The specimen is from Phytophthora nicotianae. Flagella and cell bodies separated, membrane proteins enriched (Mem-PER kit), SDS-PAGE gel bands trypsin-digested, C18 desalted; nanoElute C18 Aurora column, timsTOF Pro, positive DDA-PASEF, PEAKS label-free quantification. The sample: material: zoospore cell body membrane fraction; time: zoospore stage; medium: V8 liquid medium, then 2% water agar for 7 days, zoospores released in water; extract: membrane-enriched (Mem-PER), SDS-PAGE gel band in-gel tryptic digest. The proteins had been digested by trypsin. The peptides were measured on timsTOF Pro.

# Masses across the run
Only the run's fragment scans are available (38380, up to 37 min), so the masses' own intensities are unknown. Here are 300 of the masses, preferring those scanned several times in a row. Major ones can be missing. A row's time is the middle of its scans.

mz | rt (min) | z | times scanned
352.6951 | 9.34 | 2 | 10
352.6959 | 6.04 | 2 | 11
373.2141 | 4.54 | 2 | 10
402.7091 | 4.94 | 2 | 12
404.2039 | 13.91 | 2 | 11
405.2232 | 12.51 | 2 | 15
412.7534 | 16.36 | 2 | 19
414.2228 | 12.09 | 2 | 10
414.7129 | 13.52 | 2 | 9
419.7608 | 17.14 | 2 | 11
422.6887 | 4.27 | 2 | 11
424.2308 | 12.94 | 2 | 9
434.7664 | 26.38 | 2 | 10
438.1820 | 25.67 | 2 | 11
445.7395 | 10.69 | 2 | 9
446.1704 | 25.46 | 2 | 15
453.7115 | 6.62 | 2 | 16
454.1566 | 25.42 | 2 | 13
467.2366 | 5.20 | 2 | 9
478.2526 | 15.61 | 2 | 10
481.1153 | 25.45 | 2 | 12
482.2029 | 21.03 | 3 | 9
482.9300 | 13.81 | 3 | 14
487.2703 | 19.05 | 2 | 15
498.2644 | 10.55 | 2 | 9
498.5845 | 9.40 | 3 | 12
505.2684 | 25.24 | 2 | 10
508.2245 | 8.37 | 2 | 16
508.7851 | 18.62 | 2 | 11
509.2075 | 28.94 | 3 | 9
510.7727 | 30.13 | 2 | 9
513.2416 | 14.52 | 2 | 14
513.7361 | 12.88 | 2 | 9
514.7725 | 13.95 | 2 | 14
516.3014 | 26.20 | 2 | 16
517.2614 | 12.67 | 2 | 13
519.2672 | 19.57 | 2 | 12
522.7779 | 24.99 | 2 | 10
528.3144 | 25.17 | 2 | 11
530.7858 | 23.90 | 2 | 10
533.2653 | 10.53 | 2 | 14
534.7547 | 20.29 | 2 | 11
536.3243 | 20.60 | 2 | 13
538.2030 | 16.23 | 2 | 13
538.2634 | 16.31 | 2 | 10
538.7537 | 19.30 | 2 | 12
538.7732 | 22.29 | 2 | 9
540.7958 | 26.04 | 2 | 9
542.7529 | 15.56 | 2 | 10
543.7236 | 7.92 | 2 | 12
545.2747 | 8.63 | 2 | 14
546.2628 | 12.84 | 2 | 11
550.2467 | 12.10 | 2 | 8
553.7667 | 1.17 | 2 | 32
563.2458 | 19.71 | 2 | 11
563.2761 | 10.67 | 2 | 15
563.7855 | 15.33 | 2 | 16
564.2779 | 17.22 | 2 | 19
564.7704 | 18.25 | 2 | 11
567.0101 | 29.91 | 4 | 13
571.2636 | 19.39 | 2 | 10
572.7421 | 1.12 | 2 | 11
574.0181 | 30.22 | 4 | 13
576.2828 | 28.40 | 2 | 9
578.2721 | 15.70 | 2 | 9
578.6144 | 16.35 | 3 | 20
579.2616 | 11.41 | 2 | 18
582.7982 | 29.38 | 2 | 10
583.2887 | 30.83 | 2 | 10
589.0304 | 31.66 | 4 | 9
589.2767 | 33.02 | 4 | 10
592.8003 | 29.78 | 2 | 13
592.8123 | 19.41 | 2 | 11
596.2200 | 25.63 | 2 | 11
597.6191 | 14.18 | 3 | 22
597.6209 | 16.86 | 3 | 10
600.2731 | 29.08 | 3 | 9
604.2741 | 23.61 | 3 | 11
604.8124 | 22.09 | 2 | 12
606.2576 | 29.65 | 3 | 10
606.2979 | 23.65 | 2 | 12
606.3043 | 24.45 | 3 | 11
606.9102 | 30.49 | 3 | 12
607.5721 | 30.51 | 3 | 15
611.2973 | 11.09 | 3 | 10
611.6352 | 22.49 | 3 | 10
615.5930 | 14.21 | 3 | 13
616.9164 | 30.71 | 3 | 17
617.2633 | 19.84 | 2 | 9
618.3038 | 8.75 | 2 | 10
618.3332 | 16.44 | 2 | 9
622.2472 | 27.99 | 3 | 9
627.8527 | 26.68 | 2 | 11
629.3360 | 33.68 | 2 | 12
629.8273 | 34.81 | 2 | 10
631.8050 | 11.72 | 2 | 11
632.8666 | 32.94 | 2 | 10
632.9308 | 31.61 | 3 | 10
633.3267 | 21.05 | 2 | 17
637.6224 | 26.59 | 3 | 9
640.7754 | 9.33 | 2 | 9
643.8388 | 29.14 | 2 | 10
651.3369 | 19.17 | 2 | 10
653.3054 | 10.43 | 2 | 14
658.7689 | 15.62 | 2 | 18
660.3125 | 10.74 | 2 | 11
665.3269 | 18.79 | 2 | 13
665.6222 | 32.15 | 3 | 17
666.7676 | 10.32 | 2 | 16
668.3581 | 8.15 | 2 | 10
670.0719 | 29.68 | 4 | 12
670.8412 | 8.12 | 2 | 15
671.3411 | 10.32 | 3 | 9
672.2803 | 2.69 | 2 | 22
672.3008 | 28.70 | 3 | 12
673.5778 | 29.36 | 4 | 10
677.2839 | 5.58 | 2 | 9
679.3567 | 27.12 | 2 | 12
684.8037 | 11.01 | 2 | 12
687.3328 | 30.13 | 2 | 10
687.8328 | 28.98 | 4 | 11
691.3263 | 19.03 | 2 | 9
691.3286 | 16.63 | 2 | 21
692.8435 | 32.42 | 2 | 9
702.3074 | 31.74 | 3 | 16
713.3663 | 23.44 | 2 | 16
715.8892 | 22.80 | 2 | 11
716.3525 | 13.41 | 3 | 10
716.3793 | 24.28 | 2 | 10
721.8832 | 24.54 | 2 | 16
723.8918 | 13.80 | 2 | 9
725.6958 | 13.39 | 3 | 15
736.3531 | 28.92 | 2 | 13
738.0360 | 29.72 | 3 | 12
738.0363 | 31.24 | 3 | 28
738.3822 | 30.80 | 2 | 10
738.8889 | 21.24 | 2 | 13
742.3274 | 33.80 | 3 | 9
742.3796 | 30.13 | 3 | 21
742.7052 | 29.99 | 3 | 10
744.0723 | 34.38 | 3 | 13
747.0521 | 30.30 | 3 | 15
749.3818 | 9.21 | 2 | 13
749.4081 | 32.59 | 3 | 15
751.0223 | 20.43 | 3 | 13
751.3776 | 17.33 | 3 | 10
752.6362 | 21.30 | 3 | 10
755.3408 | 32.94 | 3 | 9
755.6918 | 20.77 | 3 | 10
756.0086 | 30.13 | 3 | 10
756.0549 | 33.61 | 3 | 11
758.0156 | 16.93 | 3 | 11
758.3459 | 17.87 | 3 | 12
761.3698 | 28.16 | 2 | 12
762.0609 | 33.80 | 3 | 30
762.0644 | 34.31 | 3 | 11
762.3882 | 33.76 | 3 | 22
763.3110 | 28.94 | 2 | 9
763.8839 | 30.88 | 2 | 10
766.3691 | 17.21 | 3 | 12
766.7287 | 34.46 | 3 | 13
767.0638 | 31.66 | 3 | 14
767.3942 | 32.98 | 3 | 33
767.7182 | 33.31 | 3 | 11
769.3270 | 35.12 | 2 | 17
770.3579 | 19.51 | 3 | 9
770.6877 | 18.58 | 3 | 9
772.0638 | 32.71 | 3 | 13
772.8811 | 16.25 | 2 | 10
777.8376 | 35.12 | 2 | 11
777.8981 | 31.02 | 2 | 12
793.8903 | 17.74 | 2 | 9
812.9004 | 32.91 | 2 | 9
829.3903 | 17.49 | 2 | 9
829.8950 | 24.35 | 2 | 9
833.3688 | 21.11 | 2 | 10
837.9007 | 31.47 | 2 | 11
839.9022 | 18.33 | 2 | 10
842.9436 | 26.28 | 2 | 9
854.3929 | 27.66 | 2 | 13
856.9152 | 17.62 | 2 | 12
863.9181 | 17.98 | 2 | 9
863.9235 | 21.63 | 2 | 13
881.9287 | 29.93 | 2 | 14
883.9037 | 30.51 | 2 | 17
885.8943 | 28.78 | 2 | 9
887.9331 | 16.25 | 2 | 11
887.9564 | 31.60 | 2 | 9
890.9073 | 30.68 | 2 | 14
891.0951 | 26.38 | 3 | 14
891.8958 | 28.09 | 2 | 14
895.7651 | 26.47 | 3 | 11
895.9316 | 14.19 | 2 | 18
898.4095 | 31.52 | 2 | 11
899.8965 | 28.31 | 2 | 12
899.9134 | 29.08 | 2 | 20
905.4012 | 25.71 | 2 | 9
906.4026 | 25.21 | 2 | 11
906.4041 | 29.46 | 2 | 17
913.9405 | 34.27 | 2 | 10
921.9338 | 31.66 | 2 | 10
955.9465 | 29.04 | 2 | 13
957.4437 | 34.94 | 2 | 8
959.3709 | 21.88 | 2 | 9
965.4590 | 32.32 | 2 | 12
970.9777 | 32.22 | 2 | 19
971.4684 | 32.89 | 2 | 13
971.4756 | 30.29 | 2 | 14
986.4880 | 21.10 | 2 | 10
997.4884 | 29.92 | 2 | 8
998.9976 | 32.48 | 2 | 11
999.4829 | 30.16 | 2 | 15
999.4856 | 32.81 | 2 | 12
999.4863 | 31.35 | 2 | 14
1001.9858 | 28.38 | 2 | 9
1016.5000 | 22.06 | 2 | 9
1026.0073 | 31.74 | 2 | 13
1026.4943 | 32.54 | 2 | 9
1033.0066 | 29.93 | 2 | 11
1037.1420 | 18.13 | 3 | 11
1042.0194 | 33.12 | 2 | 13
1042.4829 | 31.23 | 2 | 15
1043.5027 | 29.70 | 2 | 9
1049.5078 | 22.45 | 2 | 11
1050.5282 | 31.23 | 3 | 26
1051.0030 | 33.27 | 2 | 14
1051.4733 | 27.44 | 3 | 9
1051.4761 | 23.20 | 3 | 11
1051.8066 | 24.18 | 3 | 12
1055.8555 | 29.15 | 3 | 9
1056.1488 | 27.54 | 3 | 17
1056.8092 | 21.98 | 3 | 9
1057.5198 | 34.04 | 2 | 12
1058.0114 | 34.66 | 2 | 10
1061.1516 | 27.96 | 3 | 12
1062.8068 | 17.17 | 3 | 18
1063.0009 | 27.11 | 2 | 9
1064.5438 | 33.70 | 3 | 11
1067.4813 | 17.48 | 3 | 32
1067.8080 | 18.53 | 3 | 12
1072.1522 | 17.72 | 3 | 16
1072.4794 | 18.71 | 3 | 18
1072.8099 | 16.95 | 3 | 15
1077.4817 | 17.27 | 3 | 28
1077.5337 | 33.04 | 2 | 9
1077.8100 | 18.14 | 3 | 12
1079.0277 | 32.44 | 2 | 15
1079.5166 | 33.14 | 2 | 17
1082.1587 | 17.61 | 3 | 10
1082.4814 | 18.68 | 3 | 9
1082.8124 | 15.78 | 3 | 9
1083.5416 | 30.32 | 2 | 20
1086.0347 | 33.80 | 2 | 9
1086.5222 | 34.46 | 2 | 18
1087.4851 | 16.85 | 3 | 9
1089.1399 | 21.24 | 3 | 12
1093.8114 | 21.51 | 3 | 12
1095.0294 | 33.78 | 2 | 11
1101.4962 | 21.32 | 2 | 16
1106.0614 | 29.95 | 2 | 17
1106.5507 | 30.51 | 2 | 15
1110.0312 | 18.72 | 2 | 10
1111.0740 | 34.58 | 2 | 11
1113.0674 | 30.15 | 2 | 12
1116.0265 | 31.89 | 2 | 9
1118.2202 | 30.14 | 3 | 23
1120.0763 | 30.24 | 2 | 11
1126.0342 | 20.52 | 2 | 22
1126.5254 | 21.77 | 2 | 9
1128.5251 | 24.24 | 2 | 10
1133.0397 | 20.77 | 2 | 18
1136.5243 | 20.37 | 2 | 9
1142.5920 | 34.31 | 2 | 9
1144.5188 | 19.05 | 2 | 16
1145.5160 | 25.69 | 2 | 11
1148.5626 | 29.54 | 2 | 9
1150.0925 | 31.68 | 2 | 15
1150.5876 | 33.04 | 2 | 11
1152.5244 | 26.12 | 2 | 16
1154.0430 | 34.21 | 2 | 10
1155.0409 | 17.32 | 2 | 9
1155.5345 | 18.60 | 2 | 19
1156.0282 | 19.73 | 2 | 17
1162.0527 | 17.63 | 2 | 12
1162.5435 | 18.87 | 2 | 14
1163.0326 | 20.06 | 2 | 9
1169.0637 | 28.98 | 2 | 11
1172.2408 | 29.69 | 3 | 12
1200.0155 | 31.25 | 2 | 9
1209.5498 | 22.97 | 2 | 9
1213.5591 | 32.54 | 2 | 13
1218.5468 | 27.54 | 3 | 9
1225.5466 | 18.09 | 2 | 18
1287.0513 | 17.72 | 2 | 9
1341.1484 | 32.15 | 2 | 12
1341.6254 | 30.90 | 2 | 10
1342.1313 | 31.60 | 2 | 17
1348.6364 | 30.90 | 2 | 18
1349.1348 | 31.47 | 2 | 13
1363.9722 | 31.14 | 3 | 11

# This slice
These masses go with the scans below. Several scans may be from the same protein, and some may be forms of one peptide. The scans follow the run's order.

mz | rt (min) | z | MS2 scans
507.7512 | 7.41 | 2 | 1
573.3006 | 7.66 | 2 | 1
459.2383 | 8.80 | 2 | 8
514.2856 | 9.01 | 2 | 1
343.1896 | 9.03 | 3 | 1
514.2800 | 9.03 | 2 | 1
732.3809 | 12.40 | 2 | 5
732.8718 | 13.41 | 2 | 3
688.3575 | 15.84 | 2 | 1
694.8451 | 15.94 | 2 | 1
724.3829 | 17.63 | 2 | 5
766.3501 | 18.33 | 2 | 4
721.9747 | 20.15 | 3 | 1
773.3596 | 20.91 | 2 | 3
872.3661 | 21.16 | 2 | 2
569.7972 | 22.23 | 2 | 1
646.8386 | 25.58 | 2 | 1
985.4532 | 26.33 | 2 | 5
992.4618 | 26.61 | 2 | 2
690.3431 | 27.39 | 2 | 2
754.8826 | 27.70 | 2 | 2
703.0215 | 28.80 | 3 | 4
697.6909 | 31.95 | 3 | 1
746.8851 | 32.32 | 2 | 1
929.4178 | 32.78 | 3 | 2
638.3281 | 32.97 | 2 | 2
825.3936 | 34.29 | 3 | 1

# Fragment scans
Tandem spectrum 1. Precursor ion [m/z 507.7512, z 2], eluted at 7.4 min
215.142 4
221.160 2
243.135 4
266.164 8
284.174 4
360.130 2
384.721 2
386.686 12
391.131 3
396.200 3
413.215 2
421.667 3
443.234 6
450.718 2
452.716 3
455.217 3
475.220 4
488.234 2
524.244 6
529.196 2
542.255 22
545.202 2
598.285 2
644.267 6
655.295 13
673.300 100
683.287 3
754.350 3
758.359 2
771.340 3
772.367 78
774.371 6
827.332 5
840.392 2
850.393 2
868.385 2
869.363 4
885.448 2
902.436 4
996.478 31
Leading candidate: ELVMEEHK (confident)
Peak identities: 284.174 is y2+ | 413.215 is y3+ | 542.255 is y4+ | 673.300 is y5+ | 772.367 is y6+ | 386.686 is y6++ | 885.448 is y7+ | 443.234 is y7++ | 243.135 is b2+ | 868.385 is b7+ | 266.164 is y2-H2O+ | 524.244 is y4-H2O+ | 655.295 is y5-H2O+ | 754.350 is y6-H2O+ | 850.393 is b7-H2O+ | 215.142 is a2+ | 840.392 is a7+

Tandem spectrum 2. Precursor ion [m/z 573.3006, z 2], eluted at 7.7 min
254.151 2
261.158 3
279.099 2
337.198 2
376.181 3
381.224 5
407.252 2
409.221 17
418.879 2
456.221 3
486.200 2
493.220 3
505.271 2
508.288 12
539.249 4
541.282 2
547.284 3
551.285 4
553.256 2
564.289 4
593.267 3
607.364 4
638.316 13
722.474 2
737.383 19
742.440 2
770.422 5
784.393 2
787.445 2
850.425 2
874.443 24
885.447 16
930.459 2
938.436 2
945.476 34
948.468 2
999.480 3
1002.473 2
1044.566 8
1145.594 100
Leading candidate: TVAHVVYDNK (confident)
Peak identities: 261.158 is y2+ | 376.181 is y3+ | 539.249 is y4+ | 638.316 is y5+ | 737.383 is y6+ | 874.443 is y7+ | 945.476 is y8+ | 1044.566 is y9+ | 409.221 is b4+ | 508.288 is b5+ | 607.364 is b6+ | 770.422 is b7+ | 885.447 is b8+ | 999.480 is b9+ | 254.151 is b3-H2O+ | 381.224 is a4+ | 564.289 is parent-H2O++ | 1145.594 is parent+ | 279.099 is internal YD

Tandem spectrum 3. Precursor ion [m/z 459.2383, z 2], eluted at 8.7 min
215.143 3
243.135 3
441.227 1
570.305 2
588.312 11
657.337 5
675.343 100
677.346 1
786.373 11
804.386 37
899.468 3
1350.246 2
Leading candidate: LESEGLNR (fairly confident)
Peak identities: 588.312 is y5+ | 675.343 is y6+ | 804.386 is y7+ | 243.135 is b2+ | 570.305 is y5-H2O+ | 657.337 is y6-H2O+ | 786.373 is y7-H2O+ | 215.143 is a2+

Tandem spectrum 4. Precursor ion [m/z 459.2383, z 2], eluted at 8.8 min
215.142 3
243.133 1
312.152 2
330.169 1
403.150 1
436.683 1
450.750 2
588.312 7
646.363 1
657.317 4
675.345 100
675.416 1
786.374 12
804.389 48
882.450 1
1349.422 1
Same precursor as scan 3 and at about the same time. The peaks in common include scan 3's b2+, y5+, y6+ and y7+.
Leading candidate: LESEGLNR (leaning)
Peak identities: 588.312 is y5+ | 675.345 is y6+ | 804.389 is y7+ | 243.133 is b2+ | 330.169 is b3+ | 786.374 is y7-H2O+ | 215.142 is a2+ | 403.150 is internal ESEG

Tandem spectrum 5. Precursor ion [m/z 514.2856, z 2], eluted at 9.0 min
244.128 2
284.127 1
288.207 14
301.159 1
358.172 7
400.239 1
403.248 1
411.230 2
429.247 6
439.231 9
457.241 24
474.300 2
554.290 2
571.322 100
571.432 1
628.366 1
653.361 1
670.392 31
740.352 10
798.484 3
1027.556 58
Leading candidate: GGDKVPADIR (confident)
Peak identities: 288.207 is y2+ | 571.322 is y5+ | 670.392 is y6+ | 798.484 is y7+ | 358.172 is b4+ | 457.241 is b5+ | 554.290 is b6+ | 740.352 is b8+ | 653.361 is y6-NH3+ | 439.231 is b5-H2O+ | 429.247 is a5+ | 1027.556 is parent+ | 244.128 is internal DK | 284.127 is internal PAD

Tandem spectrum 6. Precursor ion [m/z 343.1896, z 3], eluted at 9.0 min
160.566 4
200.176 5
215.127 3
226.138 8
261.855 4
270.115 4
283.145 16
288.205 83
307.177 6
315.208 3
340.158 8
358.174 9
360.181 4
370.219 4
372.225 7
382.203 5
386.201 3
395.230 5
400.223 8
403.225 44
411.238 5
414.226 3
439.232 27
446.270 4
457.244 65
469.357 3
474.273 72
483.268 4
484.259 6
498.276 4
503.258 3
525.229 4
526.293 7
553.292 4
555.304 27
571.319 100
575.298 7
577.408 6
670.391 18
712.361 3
Same neutral mass as scan 5, at another charge and at about the same time. Recurring here: scan 5's b4+, b5+, y2+, y5+ and y6+.
Leading candidate: GGDKVPADIR (confident)
Peak identities: 288.205 is y2+ | 474.273 is y4+ | 571.319 is y5+ | 670.391 is y6+ | 358.174 is b4+ | 457.244 is b5+ | 386.201 is y3-NH3+ | 340.158 is b4-H2O+ | 439.232 is b5-H2O+ | 400.223 is internal GDKV

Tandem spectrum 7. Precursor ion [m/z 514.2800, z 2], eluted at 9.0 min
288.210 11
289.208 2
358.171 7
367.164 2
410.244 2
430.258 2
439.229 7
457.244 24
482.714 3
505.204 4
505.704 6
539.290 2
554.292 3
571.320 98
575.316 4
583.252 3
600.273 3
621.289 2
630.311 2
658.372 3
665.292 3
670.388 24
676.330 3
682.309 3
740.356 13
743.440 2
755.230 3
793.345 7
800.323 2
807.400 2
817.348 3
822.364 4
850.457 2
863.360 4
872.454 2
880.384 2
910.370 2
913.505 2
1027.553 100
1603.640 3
The same neutral mass as scan 6, at another charge and at about the same time. Shared peaks include that scan's b4+, b5+, y5+ and y6+.
Leading candidate: GGDKVPADIR (confident)
Peak identities: 571.320 is y5+ | 670.388 is y6+ | 913.505 is y8+ | 358.171 is b4+ | 457.244 is b5+ | 554.292 is b6+ | 740.356 is b8+ | 439.229 is b5-H2O+ | 1027.553 is parent+

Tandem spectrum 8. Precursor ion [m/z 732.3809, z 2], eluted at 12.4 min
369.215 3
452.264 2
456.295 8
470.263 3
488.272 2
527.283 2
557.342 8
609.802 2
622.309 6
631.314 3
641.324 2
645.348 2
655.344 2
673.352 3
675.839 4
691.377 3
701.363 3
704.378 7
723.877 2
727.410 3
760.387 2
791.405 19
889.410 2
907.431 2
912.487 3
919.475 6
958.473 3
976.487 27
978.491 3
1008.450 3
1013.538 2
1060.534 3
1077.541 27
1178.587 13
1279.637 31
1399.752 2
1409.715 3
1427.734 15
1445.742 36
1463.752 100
Leading candidate: LATTTGQSM(+15.99)TPIAR (confident)
Peak identities: 456.295 is y4+ | 557.342 is y5+ | 704.378 is y6+ | 791.405 is y7+ | 919.475 is y8+ | 976.487 is y9+ | 1077.541 is y10+ | 1178.587 is y11+ | 1279.637 is y12+ | 675.839 is y13++ | 488.272 is b5+ | 673.352 is b7+ | 760.387 is b8+ | 907.431 is b9+ | 727.410 is y7-CH4SO+ | 912.487 is y9-CH4SO+ | 958.473 is y9-H2O+ | 1013.538 is y10-CH4SO+ | 631.314 is y12-H2O++ | 369.215 is b4-H2O+ | 470.263 is b5-H2O+ | 527.283 is b6-H2O+ | 655.344 is b7-H2O+ | 889.410 is b9-H2O+ | 723.877 is parent-NH3++ | 1463.752 is parent+

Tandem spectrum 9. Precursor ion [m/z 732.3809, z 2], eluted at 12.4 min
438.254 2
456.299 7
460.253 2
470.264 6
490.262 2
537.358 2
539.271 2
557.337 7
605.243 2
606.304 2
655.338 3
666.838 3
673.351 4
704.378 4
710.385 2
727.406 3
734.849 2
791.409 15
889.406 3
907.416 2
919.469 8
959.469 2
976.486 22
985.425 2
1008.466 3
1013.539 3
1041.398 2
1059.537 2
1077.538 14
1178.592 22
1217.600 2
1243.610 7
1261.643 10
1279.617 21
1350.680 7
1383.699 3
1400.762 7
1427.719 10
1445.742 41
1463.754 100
The same precursor as scan 8 and at about the same time. Shared peaks include scan 8's y5+, y6+, y7+, y8+, y9+, y10+, y11+ and y12+.
Leading candidate: LATTTGQSM(+15.99)TPIAR (confident)
Peak identities: 456.299 is y4+ | 557.337 is y5+ | 704.378 is y6+ | 791.409 is y7+ | 919.469 is y8+ | 976.486 is y9+ | 1077.538 is y10+ | 539.271 is y10++ | 1178.592 is y11+ | 1279.617 is y12+ | 1350.680 is y13+ | 673.351 is b7+ | 907.416 is b9+ | 1008.466 is b10+ | 727.406 is y7-CH4SO+ | 959.469 is y9-NH3+ | 1013.539 is y10-CH4SO+ | 1059.537 is y10-H2O+ | 666.838 is y13-H2O++ | 470.264 is b5-H2O+ | 655.338 is b7-H2O+ | 889.406 is b9-H2O+ | 1463.754 is parent+

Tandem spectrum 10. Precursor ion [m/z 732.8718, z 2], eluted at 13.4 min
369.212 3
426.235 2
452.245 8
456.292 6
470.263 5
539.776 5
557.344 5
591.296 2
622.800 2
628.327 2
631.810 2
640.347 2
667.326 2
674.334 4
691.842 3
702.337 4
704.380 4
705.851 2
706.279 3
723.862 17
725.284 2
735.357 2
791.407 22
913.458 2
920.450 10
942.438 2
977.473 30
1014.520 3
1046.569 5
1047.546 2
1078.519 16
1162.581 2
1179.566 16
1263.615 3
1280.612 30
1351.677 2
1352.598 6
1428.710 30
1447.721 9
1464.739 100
Relative to scan 8, this peptide measures about 0.98 Da heavier. Recurring here: that scan's y4+, y5+, y6+ and y7+. Shifted by that mass: that scan's b7+ to 674.334, y8+ to 920.450, y9+ to 977.473, y10+ to 1078.519, y11+ to 1179.566.
Leading candidate: LATTTGQ(+0.98)SM(+15.99)TPIAR (confident)
Peak identities: 456.292 is y4+ | 557.344 is y5+ | 704.380 is y6+ | 791.407 is y7+ | 920.450 is y8+ | 977.473 is y9+ | 1078.519 is y10+ | 1179.566 is y11+ | 1280.612 is y12+ | 674.334 is b7+ | 1014.520 is y10-CH4SO+ | 631.810 is y12-H2O++ | 667.326 is y13-H2O++ | 369.212 is b4-H2O+ | 470.263 is b5-H2O+ | 723.862 is parent-H2O++ | 1464.739 is parent+

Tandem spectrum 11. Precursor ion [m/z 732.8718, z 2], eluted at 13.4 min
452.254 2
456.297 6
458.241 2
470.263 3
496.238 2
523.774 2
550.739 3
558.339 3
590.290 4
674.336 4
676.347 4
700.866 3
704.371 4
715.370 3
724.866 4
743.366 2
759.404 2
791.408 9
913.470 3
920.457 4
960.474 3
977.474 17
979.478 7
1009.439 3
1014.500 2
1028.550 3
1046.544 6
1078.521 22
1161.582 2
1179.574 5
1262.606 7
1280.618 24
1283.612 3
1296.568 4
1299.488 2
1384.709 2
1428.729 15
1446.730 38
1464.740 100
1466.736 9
The same precursor as scan 10 and at about the same time. The peaks in common include scan 10's y4+, y6+, y7+, y8+, y9+, y10+, y11+ and y12+.
Leading candidate: LATTTGQ(+0.98)SM(+15.99)TPIAR (confident)
Peak identities: 456.297 is y4+ | 704.371 is y6+ | 791.408 is y7+ | 920.457 is y8+ | 977.474 is y9+ | 1078.521 is y10+ | 1179.574 is y11+ | 590.290 is y11++ | 1280.618 is y12+ | 674.336 is b7+ | 1009.439 is b10+ | 913.470 is y9-CH4SO+ | 1262.606 is y12-H2O+ | 470.263 is b5-H2O+ | 743.366 is b8-H2O+ | 1464.740 is parent+

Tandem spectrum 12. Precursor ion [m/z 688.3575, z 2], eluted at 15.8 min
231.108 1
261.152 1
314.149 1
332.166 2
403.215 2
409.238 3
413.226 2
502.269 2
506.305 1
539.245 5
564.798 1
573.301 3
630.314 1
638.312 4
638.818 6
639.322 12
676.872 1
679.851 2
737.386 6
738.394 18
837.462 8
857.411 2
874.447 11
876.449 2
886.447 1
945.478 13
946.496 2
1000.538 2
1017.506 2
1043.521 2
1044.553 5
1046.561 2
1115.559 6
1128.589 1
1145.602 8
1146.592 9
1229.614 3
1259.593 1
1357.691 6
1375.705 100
Relative to scan 2, the neutral mass is about 230.11 Da heavier. Shared peaks include scan 2's y2+, y4+, y5+, y6+, y7+, y8+ and y9+. Moved by the same mass: that scan's b4+ to 639.322 (b6+ here), b5+ to 738.394 (b7+ here), b6+ to 837.462 (b8+ here), b7+ to 1000.538 (b9+ here), b8+ to 1115.559 (b10+ here).
Leading candidate: VMTVAHVVYDNK (confident)
Peak identities: 261.152 is y2+ | 539.245 is y4+ | 638.312 is y5+ | 737.386 is y6+ | 874.447 is y7+ | 945.478 is y8+ | 1044.553 is y9+ | 1145.602 is y10+ | 573.301 is y10++ | 638.818 is y11++ | 332.166 is b3+ | 502.269 is b5+ | 639.322 is b6+ | 738.394 is b7+ | 837.462 is b8+ | 1000.538 is b9+ | 1115.559 is b10+ | 1229.614 is b11+ | 857.411 is y7-NH3+ | 1128.589 is y10-NH3+ | 564.798 is y10-NH3++ | 1259.593 is y11-NH3+ | 630.314 is y11-NH3++ | 314.149 is b3-H2O+ | 413.226 is b4-H2O+ | 679.851 is parent-NH3++ | 1375.705 is parent+

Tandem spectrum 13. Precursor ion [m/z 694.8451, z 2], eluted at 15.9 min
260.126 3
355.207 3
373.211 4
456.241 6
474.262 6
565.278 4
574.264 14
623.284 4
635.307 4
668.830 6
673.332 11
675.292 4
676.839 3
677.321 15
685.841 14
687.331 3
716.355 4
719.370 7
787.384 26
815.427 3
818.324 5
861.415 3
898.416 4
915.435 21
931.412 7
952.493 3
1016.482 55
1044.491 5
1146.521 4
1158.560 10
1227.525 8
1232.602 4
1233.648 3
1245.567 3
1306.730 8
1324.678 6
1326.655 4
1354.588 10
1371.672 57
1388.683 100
Leading candidate: TGTLTQNVM(+15.99)TVAH (fairly confident) or TGTLTQNVMTVAH(+15.99) (doubtful)
Peak identities (top candidate): 574.264 is y5+ | 673.332 is y6+ | 787.384 is y7+ | 915.435 is y8+ | 1016.482 is y9+ | 565.278 is y10++ | 260.126 is b3+ | 373.211 is b4+ | 474.262 is b5+ | 716.355 is b7+ | 815.427 is b8+ | 898.416 is y8-NH3+ | 635.307 is y12-H2O++ | 456.241 is b5-H2O+ | 685.841 is parent-H2O++ | 1388.683 is parent+

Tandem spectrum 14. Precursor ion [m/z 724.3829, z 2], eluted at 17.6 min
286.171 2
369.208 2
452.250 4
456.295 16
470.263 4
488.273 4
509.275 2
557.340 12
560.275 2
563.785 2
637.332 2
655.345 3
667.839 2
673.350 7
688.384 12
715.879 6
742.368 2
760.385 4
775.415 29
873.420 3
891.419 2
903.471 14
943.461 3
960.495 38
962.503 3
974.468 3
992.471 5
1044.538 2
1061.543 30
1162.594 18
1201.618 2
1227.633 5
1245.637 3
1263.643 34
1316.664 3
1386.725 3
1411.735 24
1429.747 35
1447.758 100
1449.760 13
Compared with scan 8, the neutral mass is about 16.00 Da lighter. The peaks in common include scan 8's b5+, b7+, b8+, y4+ and y5+. Shifted by that mass: scan 8's b9+ to 891.419, y6+ to 688.384, y7+ to 775.415, y8+ to 903.471, y9+ to 960.495.
Leading candidate: LATTTGQSMTPIAR (confident)
Peak identities: 456.295 is y4+ | 557.340 is y5+ | 688.384 is y6+ | 775.415 is y7+ | 903.471 is y8+ | 960.495 is y9+ | 1061.543 is y10+ | 1162.594 is y11+ | 1263.643 is y12+ | 667.839 is y13++ | 286.171 is b3+ | 488.273 is b5+ | 673.350 is b7+ | 760.385 is b8+ | 891.419 is b9+ | 992.471 is b10+ | 943.461 is y9-NH3+ | 1245.637 is y12-H2O+ | 1316.664 is y13-H2O+ | 369.208 is b4-H2O+ | 470.263 is b5-H2O+ | 655.345 is b7-H2O+ | 742.368 is b8-H2O+ | 873.420 is b9-H2O+ | 974.468 is b10-H2O+ | 715.879 is parent-NH3++ | 1447.758 is parent+

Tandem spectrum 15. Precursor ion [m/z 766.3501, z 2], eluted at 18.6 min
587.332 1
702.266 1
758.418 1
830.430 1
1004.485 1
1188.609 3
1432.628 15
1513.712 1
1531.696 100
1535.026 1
Leading candidate: IPDC(+57.02)TDENPLETK (tentative)
Peak identities: 587.332 is y5+ | 830.430 is y7+ | 702.266 is b6+ | 1531.696 is parent+

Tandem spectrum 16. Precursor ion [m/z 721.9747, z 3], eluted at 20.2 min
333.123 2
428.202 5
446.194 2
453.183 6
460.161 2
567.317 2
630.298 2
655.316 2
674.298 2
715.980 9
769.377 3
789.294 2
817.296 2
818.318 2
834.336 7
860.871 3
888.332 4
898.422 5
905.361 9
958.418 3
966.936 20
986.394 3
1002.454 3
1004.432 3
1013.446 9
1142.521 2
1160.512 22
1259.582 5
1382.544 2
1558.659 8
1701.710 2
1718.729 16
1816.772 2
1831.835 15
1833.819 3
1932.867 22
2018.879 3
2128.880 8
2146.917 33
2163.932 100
Leading candidate: C(+57.02)ATLC(+57.02)NNAVFDEDSKYEK (fairly confident)
Peak identities: 567.317 is y4+ | 769.377 is y6+ | 898.422 is y7+ | 1013.446 is y8+ | 1160.512 is y9+ | 1259.582 is y10+ | 630.298 is y10++ | 1718.729 is y14+ | 1831.835 is y15+ | 1932.867 is y16+ | 966.936 is y16++ | 1002.454 is y17++ | 333.123 is b3+ | 834.336 is b7+ | 905.361 is b8+ | 1004.432 is b9+ | 1142.521 is y9-H2O+ | 1701.710 is y14-NH3+ | 958.418 is y16-NH3++ | 428.202 is b4-H2O+ | 817.296 is b7-NH3+ | 888.332 is b8-NH3+ | 715.980 is parent-H2O+++ | 2163.932 is parent+ | 460.161 is internal C(+57.02)NNA

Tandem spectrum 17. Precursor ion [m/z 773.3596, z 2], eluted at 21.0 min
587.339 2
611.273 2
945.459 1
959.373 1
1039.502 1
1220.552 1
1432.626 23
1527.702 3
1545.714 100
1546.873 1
Leading candidate: IPDC(+71.04)TDENPLETK (tentative)
Peak identities: 587.339 is y5+ | 945.459 is y8+ | 1220.552 is y10+ | 1432.626 is y12+ | 959.373 is b8+ | 1545.714 is parent+

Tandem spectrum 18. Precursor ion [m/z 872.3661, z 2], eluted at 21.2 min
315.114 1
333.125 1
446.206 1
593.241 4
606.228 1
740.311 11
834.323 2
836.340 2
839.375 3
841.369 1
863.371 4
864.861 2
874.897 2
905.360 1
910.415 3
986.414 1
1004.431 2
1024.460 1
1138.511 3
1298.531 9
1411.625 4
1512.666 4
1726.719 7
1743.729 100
Relative to scan 16, the neutral mass is about 420.18 Da lighter. Recurring here: that scan's b3+, b7+, b8+ and b9+. Moved by the same mass: scan 16's y9+ to 740.311 (y6+ here), y14+ to 1298.531 (y11+ here), y15+ to 1411.625 (y12+ here), y16+ to 1512.666 (y13+ here).
Leading candidate: C(+57.02)ATLC(+57.02)NNAVFDEDSK (confident)
Peak identities: 593.241 is y5+ | 740.311 is y6+ | 839.375 is y7+ | 910.415 is y8+ | 1024.460 is y9+ | 1138.511 is y10+ | 1298.531 is y11+ | 1411.625 is y12+ | 1512.666 is y13+ | 333.125 is b3+ | 446.206 is b4+ | 834.323 is b7+ | 905.360 is b8+ | 1004.431 is b9+ | 315.114 is b3-H2O+ | 986.414 is b9-H2O+ | 863.371 is parent-H2O++ | 1743.729 is parent+

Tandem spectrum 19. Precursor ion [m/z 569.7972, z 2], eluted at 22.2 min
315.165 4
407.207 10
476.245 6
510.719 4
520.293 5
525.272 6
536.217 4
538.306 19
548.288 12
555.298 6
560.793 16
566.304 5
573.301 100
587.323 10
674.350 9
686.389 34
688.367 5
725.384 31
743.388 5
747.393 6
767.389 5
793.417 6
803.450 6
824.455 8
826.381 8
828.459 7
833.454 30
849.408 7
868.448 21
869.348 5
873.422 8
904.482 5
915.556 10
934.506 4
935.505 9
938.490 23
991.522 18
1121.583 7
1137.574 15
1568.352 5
Leading candidate: FGTFIPQGSGK (confident)
Peak identities: 476.245 is y5+ | 573.301 is y6+ | 686.389 is y7+ | 833.454 is y8+ | 934.506 is y9+ | 991.522 is y10+ | 566.304 is b5+ | 555.298 is y6-H2O+ | 548.288 is b5-H2O+ | 538.306 is a5+ | 560.793 is parent-H2O++

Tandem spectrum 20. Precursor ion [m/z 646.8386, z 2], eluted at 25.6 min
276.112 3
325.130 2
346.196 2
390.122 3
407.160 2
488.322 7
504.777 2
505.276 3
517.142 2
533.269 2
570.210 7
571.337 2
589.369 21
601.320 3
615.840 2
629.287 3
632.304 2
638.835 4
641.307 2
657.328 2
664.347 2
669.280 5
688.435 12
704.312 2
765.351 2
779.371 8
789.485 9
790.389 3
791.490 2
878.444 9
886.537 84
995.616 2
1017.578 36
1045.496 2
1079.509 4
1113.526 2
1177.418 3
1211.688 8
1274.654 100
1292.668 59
Leading candidate: QM(+15.99)MPTVTTVIR (confident)
Peak identities: 488.322 is y4+ | 589.369 is y5+ | 688.435 is y6+ | 789.485 is y7+ | 886.537 is y8+ | 1017.578 is y9+ | 704.312 is b6+ | 1292.668 is parent+

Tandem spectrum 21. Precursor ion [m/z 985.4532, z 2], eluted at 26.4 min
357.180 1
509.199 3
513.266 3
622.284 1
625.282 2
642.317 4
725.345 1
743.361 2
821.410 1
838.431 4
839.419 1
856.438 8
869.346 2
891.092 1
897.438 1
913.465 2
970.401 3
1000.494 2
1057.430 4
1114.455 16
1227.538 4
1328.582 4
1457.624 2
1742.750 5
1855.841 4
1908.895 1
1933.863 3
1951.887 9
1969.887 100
Leading candidate: NLEGVETLGSTSC(+57.02)IC(+57.02)SDK (confident)
Peak identities: 509.199 is y4+ | 622.284 is y5+ | 869.346 is y7+ | 970.401 is y8+ | 1057.430 is y9+ | 1114.455 is y10+ | 1227.538 is y11+ | 1328.582 is y12+ | 1457.624 is y13+ | 1742.750 is y16+ | 1855.841 is y17+ | 357.180 is b3+ | 513.266 is b5+ | 642.317 is b6+ | 743.361 is b7+ | 856.438 is b8+ | 913.465 is b9+ | 1000.494 is b10+ | 625.282 is b6-NH3+ | 725.345 is b7-H2O+ | 838.431 is b8-H2O+ | 839.419 is b8-NH3+ | 1969.887 is parent+

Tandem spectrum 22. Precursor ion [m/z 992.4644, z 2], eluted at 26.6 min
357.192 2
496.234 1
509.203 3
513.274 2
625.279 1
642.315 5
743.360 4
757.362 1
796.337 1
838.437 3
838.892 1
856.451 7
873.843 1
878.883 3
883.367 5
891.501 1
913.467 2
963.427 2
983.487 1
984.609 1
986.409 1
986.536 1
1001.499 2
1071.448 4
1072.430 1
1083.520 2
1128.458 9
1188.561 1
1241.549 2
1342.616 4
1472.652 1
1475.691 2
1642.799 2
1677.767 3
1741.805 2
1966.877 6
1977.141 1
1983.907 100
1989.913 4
Compared with scan 21, this peptide measures about 14.02 Da heavier. Shared peaks include that scan's b5+, b6+, b7+, b8+, b9+ and y4+. Moved by the same mass: that scan's y7+ to 883.367, y9+ to 1071.448, y10+ to 1128.458, y11+ to 1241.549, y12+ to 1342.616.
Leading candidate: NLEGVETLGSTSC(+71.04)IC(+57.02)SDK (leaning)
Peak identities: 509.203 is y4+ | 796.337 is y6+ | 883.367 is y7+ | 1071.448 is y9+ | 1128.458 is y10+ | 1241.549 is y11+ | 1342.616 is y12+ | 878.883 is y16++ | 513.274 is b5+ | 642.315 is b6+ | 743.360 is b7+ | 856.451 is b8+ | 913.467 is b9+ | 1188.561 is b12+ | 1475.691 is b14+ | 496.234 is b5-NH3+ | 625.279 is b6-NH3+ | 838.437 is b8-H2O+ | 983.487 is b10-NH3+ | 1083.520 is b11-H2O+ | 1983.907 is parent+

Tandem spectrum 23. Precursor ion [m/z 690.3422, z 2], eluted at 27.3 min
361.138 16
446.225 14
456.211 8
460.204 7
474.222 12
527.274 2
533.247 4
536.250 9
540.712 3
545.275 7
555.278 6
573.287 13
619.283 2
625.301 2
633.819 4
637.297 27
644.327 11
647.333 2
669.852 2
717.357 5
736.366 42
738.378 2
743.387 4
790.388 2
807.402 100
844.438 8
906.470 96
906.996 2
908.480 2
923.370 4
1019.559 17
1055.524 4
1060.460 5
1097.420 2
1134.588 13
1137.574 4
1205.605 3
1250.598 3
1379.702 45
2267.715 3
Leading candidate: SSADIVAVTTEMR (confident)
Peak identities: 536.250 is y4+ | 637.297 is y5+ | 736.366 is y6+ | 807.402 is y7+ | 906.470 is y8+ | 1019.559 is y9+ | 1134.588 is y10+ | 1205.605 is y11+ | 361.138 is b4+ | 474.222 is b5+ | 573.287 is b6+ | 644.327 is b7+ | 743.387 is b8+ | 844.438 is b9+ | 619.283 is y5-H2O+ | 790.388 is y7-NH3+ | 456.211 is b5-H2O+ | 555.278 is b6-H2O+ | 446.225 is a5+

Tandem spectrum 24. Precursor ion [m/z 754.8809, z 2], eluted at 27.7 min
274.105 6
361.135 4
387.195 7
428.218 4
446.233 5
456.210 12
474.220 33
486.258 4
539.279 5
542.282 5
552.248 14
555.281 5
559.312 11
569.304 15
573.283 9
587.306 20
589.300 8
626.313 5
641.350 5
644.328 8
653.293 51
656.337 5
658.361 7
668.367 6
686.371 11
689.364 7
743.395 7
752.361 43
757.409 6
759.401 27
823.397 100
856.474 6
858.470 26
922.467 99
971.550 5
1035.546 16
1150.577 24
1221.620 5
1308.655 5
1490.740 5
Leading candidate: LSSADIVAVTTEM(+15.99)R (confident)
Peak identities: 552.248 is y4+ | 653.293 is y5+ | 752.361 is y6+ | 823.397 is y7+ | 922.467 is y8+ | 1035.546 is y9+ | 1150.577 is y10+ | 1221.620 is y11+ | 1308.655 is y12+ | 474.220 is b5+ | 587.306 is b6+ | 686.371 is b7+ | 757.409 is b8+ | 856.474 is b9+ | 759.401 is y7-CH4SO+ | 858.470 is y8-CH4SO+ | 971.550 is y9-CH4SO+ | 456.210 is b5-H2O+ | 668.367 is b7-H2O+ | 559.312 is a6+ | 274.105 is internal SAD | 361.135 is internal SSAD

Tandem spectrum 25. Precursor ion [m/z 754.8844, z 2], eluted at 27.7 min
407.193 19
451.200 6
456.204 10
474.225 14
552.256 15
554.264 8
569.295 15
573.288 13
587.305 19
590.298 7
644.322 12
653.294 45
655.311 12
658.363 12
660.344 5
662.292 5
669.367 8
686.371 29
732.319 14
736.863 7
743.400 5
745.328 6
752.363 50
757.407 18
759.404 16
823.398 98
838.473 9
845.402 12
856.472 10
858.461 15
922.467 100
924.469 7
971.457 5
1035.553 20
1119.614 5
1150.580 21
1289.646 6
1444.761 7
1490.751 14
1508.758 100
Same precursor as scan 24 and at about the same time. Shared peaks include scan 24's b8+, b9+, y5+, y6+, y7+, y8+, y9+ and y10+.
Leading candidate: LSSADIVAVTTEM(+15.99)R (confident)
Peak identities: 451.200 is y3+ | 653.294 is y5+ | 752.363 is y6+ | 823.398 is y7+ | 922.467 is y8+ | 1035.553 is y9+ | 1150.580 is y10+ | 474.225 is b5+ | 587.305 is b6+ | 686.371 is b7+ | 757.407 is b8+ | 856.472 is b9+ | 759.404 is y7-CH4SO+ | 456.204 is b5-H2O+ | 569.295 is b6-H2O+ | 838.473 is b9-H2O+ | 1508.758 is parent+

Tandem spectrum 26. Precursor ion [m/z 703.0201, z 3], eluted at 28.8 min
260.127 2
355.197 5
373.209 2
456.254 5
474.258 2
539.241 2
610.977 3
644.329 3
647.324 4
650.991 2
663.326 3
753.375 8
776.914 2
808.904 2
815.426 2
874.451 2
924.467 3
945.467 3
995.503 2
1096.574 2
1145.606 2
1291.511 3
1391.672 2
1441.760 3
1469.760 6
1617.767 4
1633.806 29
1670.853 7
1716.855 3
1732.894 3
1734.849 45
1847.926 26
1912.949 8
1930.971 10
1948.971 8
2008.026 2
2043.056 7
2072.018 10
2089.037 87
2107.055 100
Compared with scan 13, this peptide measures about 718.36 Da heavier. The peaks in common include scan 13's b3+, b4+, b5+ and b8+. Moved by the same mass, divided by the ion's charge: that scan's y6+ to 1391.672 (y12+ here), y8+ to 1633.806 (y14+ here), y9+ to 1734.849 (y15+ here), y10++ to 924.467 (y16++ here).
Leading candidate: TGTLTQNVM(+15.99)TVAHVVYDNK (confident)
Peak identities: 539.241 is y4+ | 874.451 is y7+ | 945.467 is y8+ | 1145.606 is y10+ | 1391.672 is y12+ | 753.375 is y13++ | 1633.806 is y14+ | 1734.849 is y15+ | 1847.926 is y16+ | 924.467 is y16++ | 1948.971 is y17+ | 260.127 is b3+ | 373.209 is b4+ | 474.258 is b5+ | 815.426 is b8+ | 1469.760 is b14+ | 808.904 is y14-NH3++ | 1670.853 is y15-CH4SO+ | 1716.855 is y15-H2O+ | 1930.971 is y17-H2O+ | 355.197 is b4-H2O+ | 456.254 is b5-H2O+ | 2107.055 is parent+

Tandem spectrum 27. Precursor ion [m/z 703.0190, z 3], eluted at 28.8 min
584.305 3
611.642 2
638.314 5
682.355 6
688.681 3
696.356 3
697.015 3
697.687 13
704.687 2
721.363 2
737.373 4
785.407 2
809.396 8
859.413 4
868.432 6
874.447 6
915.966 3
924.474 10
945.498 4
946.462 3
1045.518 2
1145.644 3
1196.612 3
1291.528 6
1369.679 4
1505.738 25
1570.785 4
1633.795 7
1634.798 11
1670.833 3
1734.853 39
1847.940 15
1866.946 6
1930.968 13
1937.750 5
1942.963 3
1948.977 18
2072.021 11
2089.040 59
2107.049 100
The same precursor as scan 26 and at about the same time. Shared peaks include scan 26's y7+, y14+, y15+, y16+, y16++ and y17+.
Leading candidate: TGTLTQNVM(+15.99)TVAHVVYDNK (confident)
Peak identities: 638.314 is y5+ | 737.373 is y6+ | 874.447 is y7+ | 696.356 is y12++ | 1505.738 is y13+ | 1633.795 is y14+ | 1734.853 is y15+ | 1847.940 is y16+ | 924.474 is y16++ | 1948.977 is y17+ | 859.413 is y15-NH3++ | 915.966 is y16-NH3++ | 1930.968 is y17-H2O+ | 584.305 is b6-H2O+ | 1045.518 is b10-H2O+ | 1942.963 is b18-H2O+ | 697.015 is parent-H2O+++ | 2107.049 is parent+ | 1634.798 is y14+ isotope

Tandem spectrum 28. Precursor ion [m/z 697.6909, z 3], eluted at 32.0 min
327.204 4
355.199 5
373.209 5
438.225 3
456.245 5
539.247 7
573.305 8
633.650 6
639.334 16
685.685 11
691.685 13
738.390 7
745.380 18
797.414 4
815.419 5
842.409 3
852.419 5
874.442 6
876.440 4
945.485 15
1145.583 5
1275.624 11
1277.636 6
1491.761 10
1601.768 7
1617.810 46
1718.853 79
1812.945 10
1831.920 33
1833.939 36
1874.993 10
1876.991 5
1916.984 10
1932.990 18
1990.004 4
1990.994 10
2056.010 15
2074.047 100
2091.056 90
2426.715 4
Compared with scan 27, this peptide measures about 15.98 Da lighter. The peaks in common include scan 27's y7+. Shifted by that mass: scan 27's y14+ to 1617.810, y15+ to 1718.853, y16+ to 1831.920, y17+ to 1932.990.
Leading candidate: TGTLTQNVMTVAHVVYDNK (confident)
Peak identities: 539.247 is y4+ | 874.442 is y7+ | 945.485 is y8+ | 1145.583 is y10+ | 573.305 is y10++ | 745.380 is y13++ | 1617.810 is y14+ | 1718.853 is y15+ | 1831.920 is y16+ | 1932.990 is y17+ | 1990.004 is y18+ | 373.209 is b4+ | 815.419 is b8+ | 355.199 is b4-H2O+ | 456.245 is b5-H2O+ | 797.414 is b8-H2O+ | 691.685 is parent-H2O+++ | 2091.056 is parent+

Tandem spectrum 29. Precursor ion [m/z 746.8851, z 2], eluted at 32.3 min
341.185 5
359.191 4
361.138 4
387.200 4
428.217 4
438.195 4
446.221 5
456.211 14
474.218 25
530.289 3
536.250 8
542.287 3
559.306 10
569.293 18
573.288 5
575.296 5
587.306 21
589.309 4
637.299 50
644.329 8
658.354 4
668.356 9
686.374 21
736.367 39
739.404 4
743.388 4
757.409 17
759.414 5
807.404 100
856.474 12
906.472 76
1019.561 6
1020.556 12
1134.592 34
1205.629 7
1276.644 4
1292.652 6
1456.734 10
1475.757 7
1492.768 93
Against scan 24, the neutral mass is about 15.99 Da lighter. Shared peaks include that scan's b5+, b6+, b7+, b8+ and b9+. Moved by the same mass: scan 24's y4+ to 536.250, y5+ to 637.299, y6+ to 736.367, y7+ to 807.404, y8+ to 906.472.
Leading candidate: LSSADIVAVTTEMR (confident)
Peak identities: 536.250 is y4+ | 637.299 is y5+ | 736.367 is y6+ | 807.404 is y7+ | 906.472 is y8+ | 1019.561 is y9+ | 1134.592 is y10+ | 1205.629 is y11+ | 1292.652 is y12+ | 359.191 is b4+ | 474.218 is b5+ | 587.306 is b6+ | 686.374 is b7+ | 757.409 is b8+ | 856.474 is b9+ | 341.185 is b4-H2O+ | 456.211 is b5-H2O+ | 569.293 is b6-H2O+ | 668.356 is b7-H2O+ | 739.404 is b8-H2O+ | 559.306 is a6+ | 1492.768 is parent+ | 361.138 is internal SSAD

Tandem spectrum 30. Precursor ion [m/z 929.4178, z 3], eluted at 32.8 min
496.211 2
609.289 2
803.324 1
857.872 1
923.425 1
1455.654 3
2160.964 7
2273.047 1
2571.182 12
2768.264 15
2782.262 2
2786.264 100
Leading candidate: QSPAEIFADLGSDPVN(+0.98)GM(+15.99)TQHDVQGR (tentative) or QSPAEIFADLGSDPVNGM(+15.99)TQHDVQ(+0.98)GR (doubtful) or QSPAEIFADLGSDPVNGM(+15.99)TQ(+0.98)HDVQGR (doubtful)
Peak identities (top candidate): 1455.654 is y13+ | 857.872 is y16++ | 2160.964 is y20+ | 2571.182 is y24+ | 496.211 is b5-NH3+ | 609.289 is b6-NH3+ | 923.425 is parent-H2O+++ | 2786.264 is parent+

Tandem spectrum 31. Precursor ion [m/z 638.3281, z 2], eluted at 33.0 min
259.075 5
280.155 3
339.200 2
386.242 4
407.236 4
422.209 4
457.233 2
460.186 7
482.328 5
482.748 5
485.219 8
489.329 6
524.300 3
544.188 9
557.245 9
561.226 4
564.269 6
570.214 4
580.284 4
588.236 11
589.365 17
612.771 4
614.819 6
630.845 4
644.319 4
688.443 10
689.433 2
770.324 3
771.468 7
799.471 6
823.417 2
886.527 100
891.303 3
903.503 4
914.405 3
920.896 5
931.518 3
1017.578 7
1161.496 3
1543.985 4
Relative to scan 20, this peptide measures about 17.02 Da lighter. Recurring here: scan 20's y5+, y6+, y8+ and y9+.
Leading candidate: (-17.03)-QM(+15.99)MPTVTTVIR (fairly confident)
Peak identities: 589.365 is y5+ | 688.443 is y6+ | 886.527 is y8+ | 1017.578 is y9+ | 259.075 is b2+ | 771.468 is y7-H2O+ | 386.242 is y7-H2O++ | 570.214 is b5-H2O+ | 770.324 is b7-H2O+

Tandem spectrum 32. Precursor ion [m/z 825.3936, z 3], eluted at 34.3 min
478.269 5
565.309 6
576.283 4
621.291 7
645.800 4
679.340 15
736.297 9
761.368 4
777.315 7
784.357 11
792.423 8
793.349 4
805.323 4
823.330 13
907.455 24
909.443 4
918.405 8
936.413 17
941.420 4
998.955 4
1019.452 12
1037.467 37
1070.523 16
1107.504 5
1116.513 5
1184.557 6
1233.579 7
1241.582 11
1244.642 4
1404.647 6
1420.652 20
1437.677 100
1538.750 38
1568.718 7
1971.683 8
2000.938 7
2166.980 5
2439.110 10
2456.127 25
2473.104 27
Leading candidate: IFDAEC(+57.02)SITPVGNYDLNSPSFK (confident)
Peak identities: 478.269 is y4+ | 679.340 is y6+ | 792.423 is y7+ | 907.455 is y8+ | 1070.523 is y9+ | 1184.557 is y10+ | 1241.582 is y11+ | 621.291 is y11++ | 1538.750 is y14+ | 1107.504 is y20++ | 736.297 is b6+ | 823.330 is b7+ | 936.413 is b8+ | 1037.467 is b9+ | 1233.579 is b11+ | 1404.647 is b13+ | 761.368 is y14-NH3++ | 805.323 is b7-H2O+ | 918.405 is b8-H2O+ | 1019.452 is b9-H2O+ | 1116.513 is b10-H2O+

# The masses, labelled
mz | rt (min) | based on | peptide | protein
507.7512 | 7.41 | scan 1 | ELVMEEHK | Cation-transporting P-type ATPase N-terminal domain-containing protein (W2JFA5)
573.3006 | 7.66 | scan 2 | TVAHVVYDNK | Cation-transporting P-type ATPase N-terminal domain-containing protein (W2JFA5)
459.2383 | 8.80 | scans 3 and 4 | LESEGLNR | Cation-transporting P-type ATPase N-terminal domain-containing protein (W2JFA5)
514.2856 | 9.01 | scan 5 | GGDKVPADIR | Cation-transporting P-type ATPase N-terminal domain-containing protein (W2JFA5)
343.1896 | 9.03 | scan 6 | GGDKVPADIR | Cation-transporting P-type ATPase N-terminal domain-containing protein (W2JFA5)
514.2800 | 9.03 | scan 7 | GGDKVPADIR | Cation-transporting P-type ATPase N-terminal domain-containing protein (W2JFA5)
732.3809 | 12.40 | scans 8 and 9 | LATTTGQSM(+15.99)TPIAR | Cation-transporting P-type ATPase N-terminal domain-containing protein (W2JFA5)
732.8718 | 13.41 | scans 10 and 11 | LATTTGQ(+0.98)SM(+15.99)TPIAR | Cation-transporting P-type ATPase N-terminal domain-containing protein (W2JFA5)
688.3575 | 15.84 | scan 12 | VMTVAHVVYDNK | Cation-transporting P-type ATPase N-terminal domain-containing protein (W2JFA5)
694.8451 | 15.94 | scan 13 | TGTLTQNVM(+15.99)TVAH (site uncertain) | Cation-transporting P-type ATPase N-terminal domain-containing protein (W2JFA5)
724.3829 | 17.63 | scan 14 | LATTTGQSMTPIAR | Cation-transporting P-type ATPase N-terminal domain-containing protein (W2JFA5)
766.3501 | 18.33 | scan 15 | IPDC(+57.02)TDENPLETK (uncertain) | Cation-transporting P-type ATPase N-terminal domain-containing protein (W2JFA5), if the peptide is right
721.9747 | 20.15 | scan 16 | C(+57.02)ATLC(+57.02)NNAVFDEDSKYEK | Cation-transporting P-type ATPase N-terminal domain-containing protein (W2JFA5)
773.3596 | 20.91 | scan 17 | IPDC(+71.04)TDENPLETK (only a guess) | Cation-transporting P-type ATPase N-terminal domain-containing protein (W2JFA5), if the peptide is right
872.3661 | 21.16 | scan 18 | C(+57.02)ATLC(+57.02)NNAVFDEDSK | Cation-transporting P-type ATPase N-terminal domain-containing protein (W2JFA5)
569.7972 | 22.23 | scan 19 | FGTFIPQGSGK | Cation-transporting P-type ATPase N-terminal domain-containing protein (W2JFA5)
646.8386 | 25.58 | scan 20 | QM(+15.99)MPTVTTVIR | Cation-transporting P-type ATPase N-terminal domain-containing protein (W2JFA5)
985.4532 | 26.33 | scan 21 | NLEGVETLGSTSC(+57.02)IC(+57.02)SDK | Cation-transporting P-type ATPase N-terminal domain-containing protein (W2JFA5)
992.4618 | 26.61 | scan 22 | NLEGVETLGSTSC(+71.04)IC(+57.02)SDK (uncertain) | Cation-transporting P-type ATPase N-terminal domain-containing protein (W2JFA5), if the peptide is right
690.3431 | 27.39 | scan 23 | SSADIVAVTTEMR | Cation-transporting P-type ATPase N-terminal domain-containing protein (W2JFA5)
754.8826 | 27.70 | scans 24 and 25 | LSSADIVAVTTEM(+15.99)R | Cation-transporting P-type ATPase N-terminal domain-containing protein (W2JFA5)
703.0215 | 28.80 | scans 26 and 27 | TGTLTQNVM(+15.99)TVAHVVYDNK | Cation-transporting P-type ATPase N-terminal domain-containing protein (W2JFA5)
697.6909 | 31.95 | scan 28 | TGTLTQNVMTVAHVVYDNK | Cation-transporting P-type ATPase N-terminal domain-containing protein (W2JFA5)
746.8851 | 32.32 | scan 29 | LSSADIVAVTTEMR | Cation-transporting P-type ATPase N-terminal domain-containing protein (W2JFA5)
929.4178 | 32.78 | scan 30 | QSPAEIFADLGSDPVN(+0.98)GM(+15.99)TQHDVQGR (only a guess) | Cation-transporting P-type ATPase N-terminal domain-containing protein (W2JFA5), if the peptide is right
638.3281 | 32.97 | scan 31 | (-17.03)-QM(+15.99)MPTVTTVIR | Cation-transporting P-type ATPase N-terminal domain-containing protein (W2JFA5)
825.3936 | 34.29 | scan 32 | IFDAEC(+57.02)SITPVGNYDLNSPSFK | Cation-transporting P-type ATPase N-terminal domain-containing protein (W2JFA5)

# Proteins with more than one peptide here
- Scans 1, 2, 3, 5, 6, 7, 8, 9, 10, 11, 12, 13, 14, 16, 18, 19, 20, 21, 23, 24, 25, 26, 27, 28, 29, 31 and 32: 16 peptides of Cation-transporting P-type ATPase N-terminal domain-containing protein (L916_05273, W2JFA5). These scans cover residues 13-26, 49-56, 83-90, 168-178, 200-209, 251-261, 279-292, 366-424 and 429-446 of its 1343 residues. Scans 4, 15, 17, 22 and 30 may belong here too.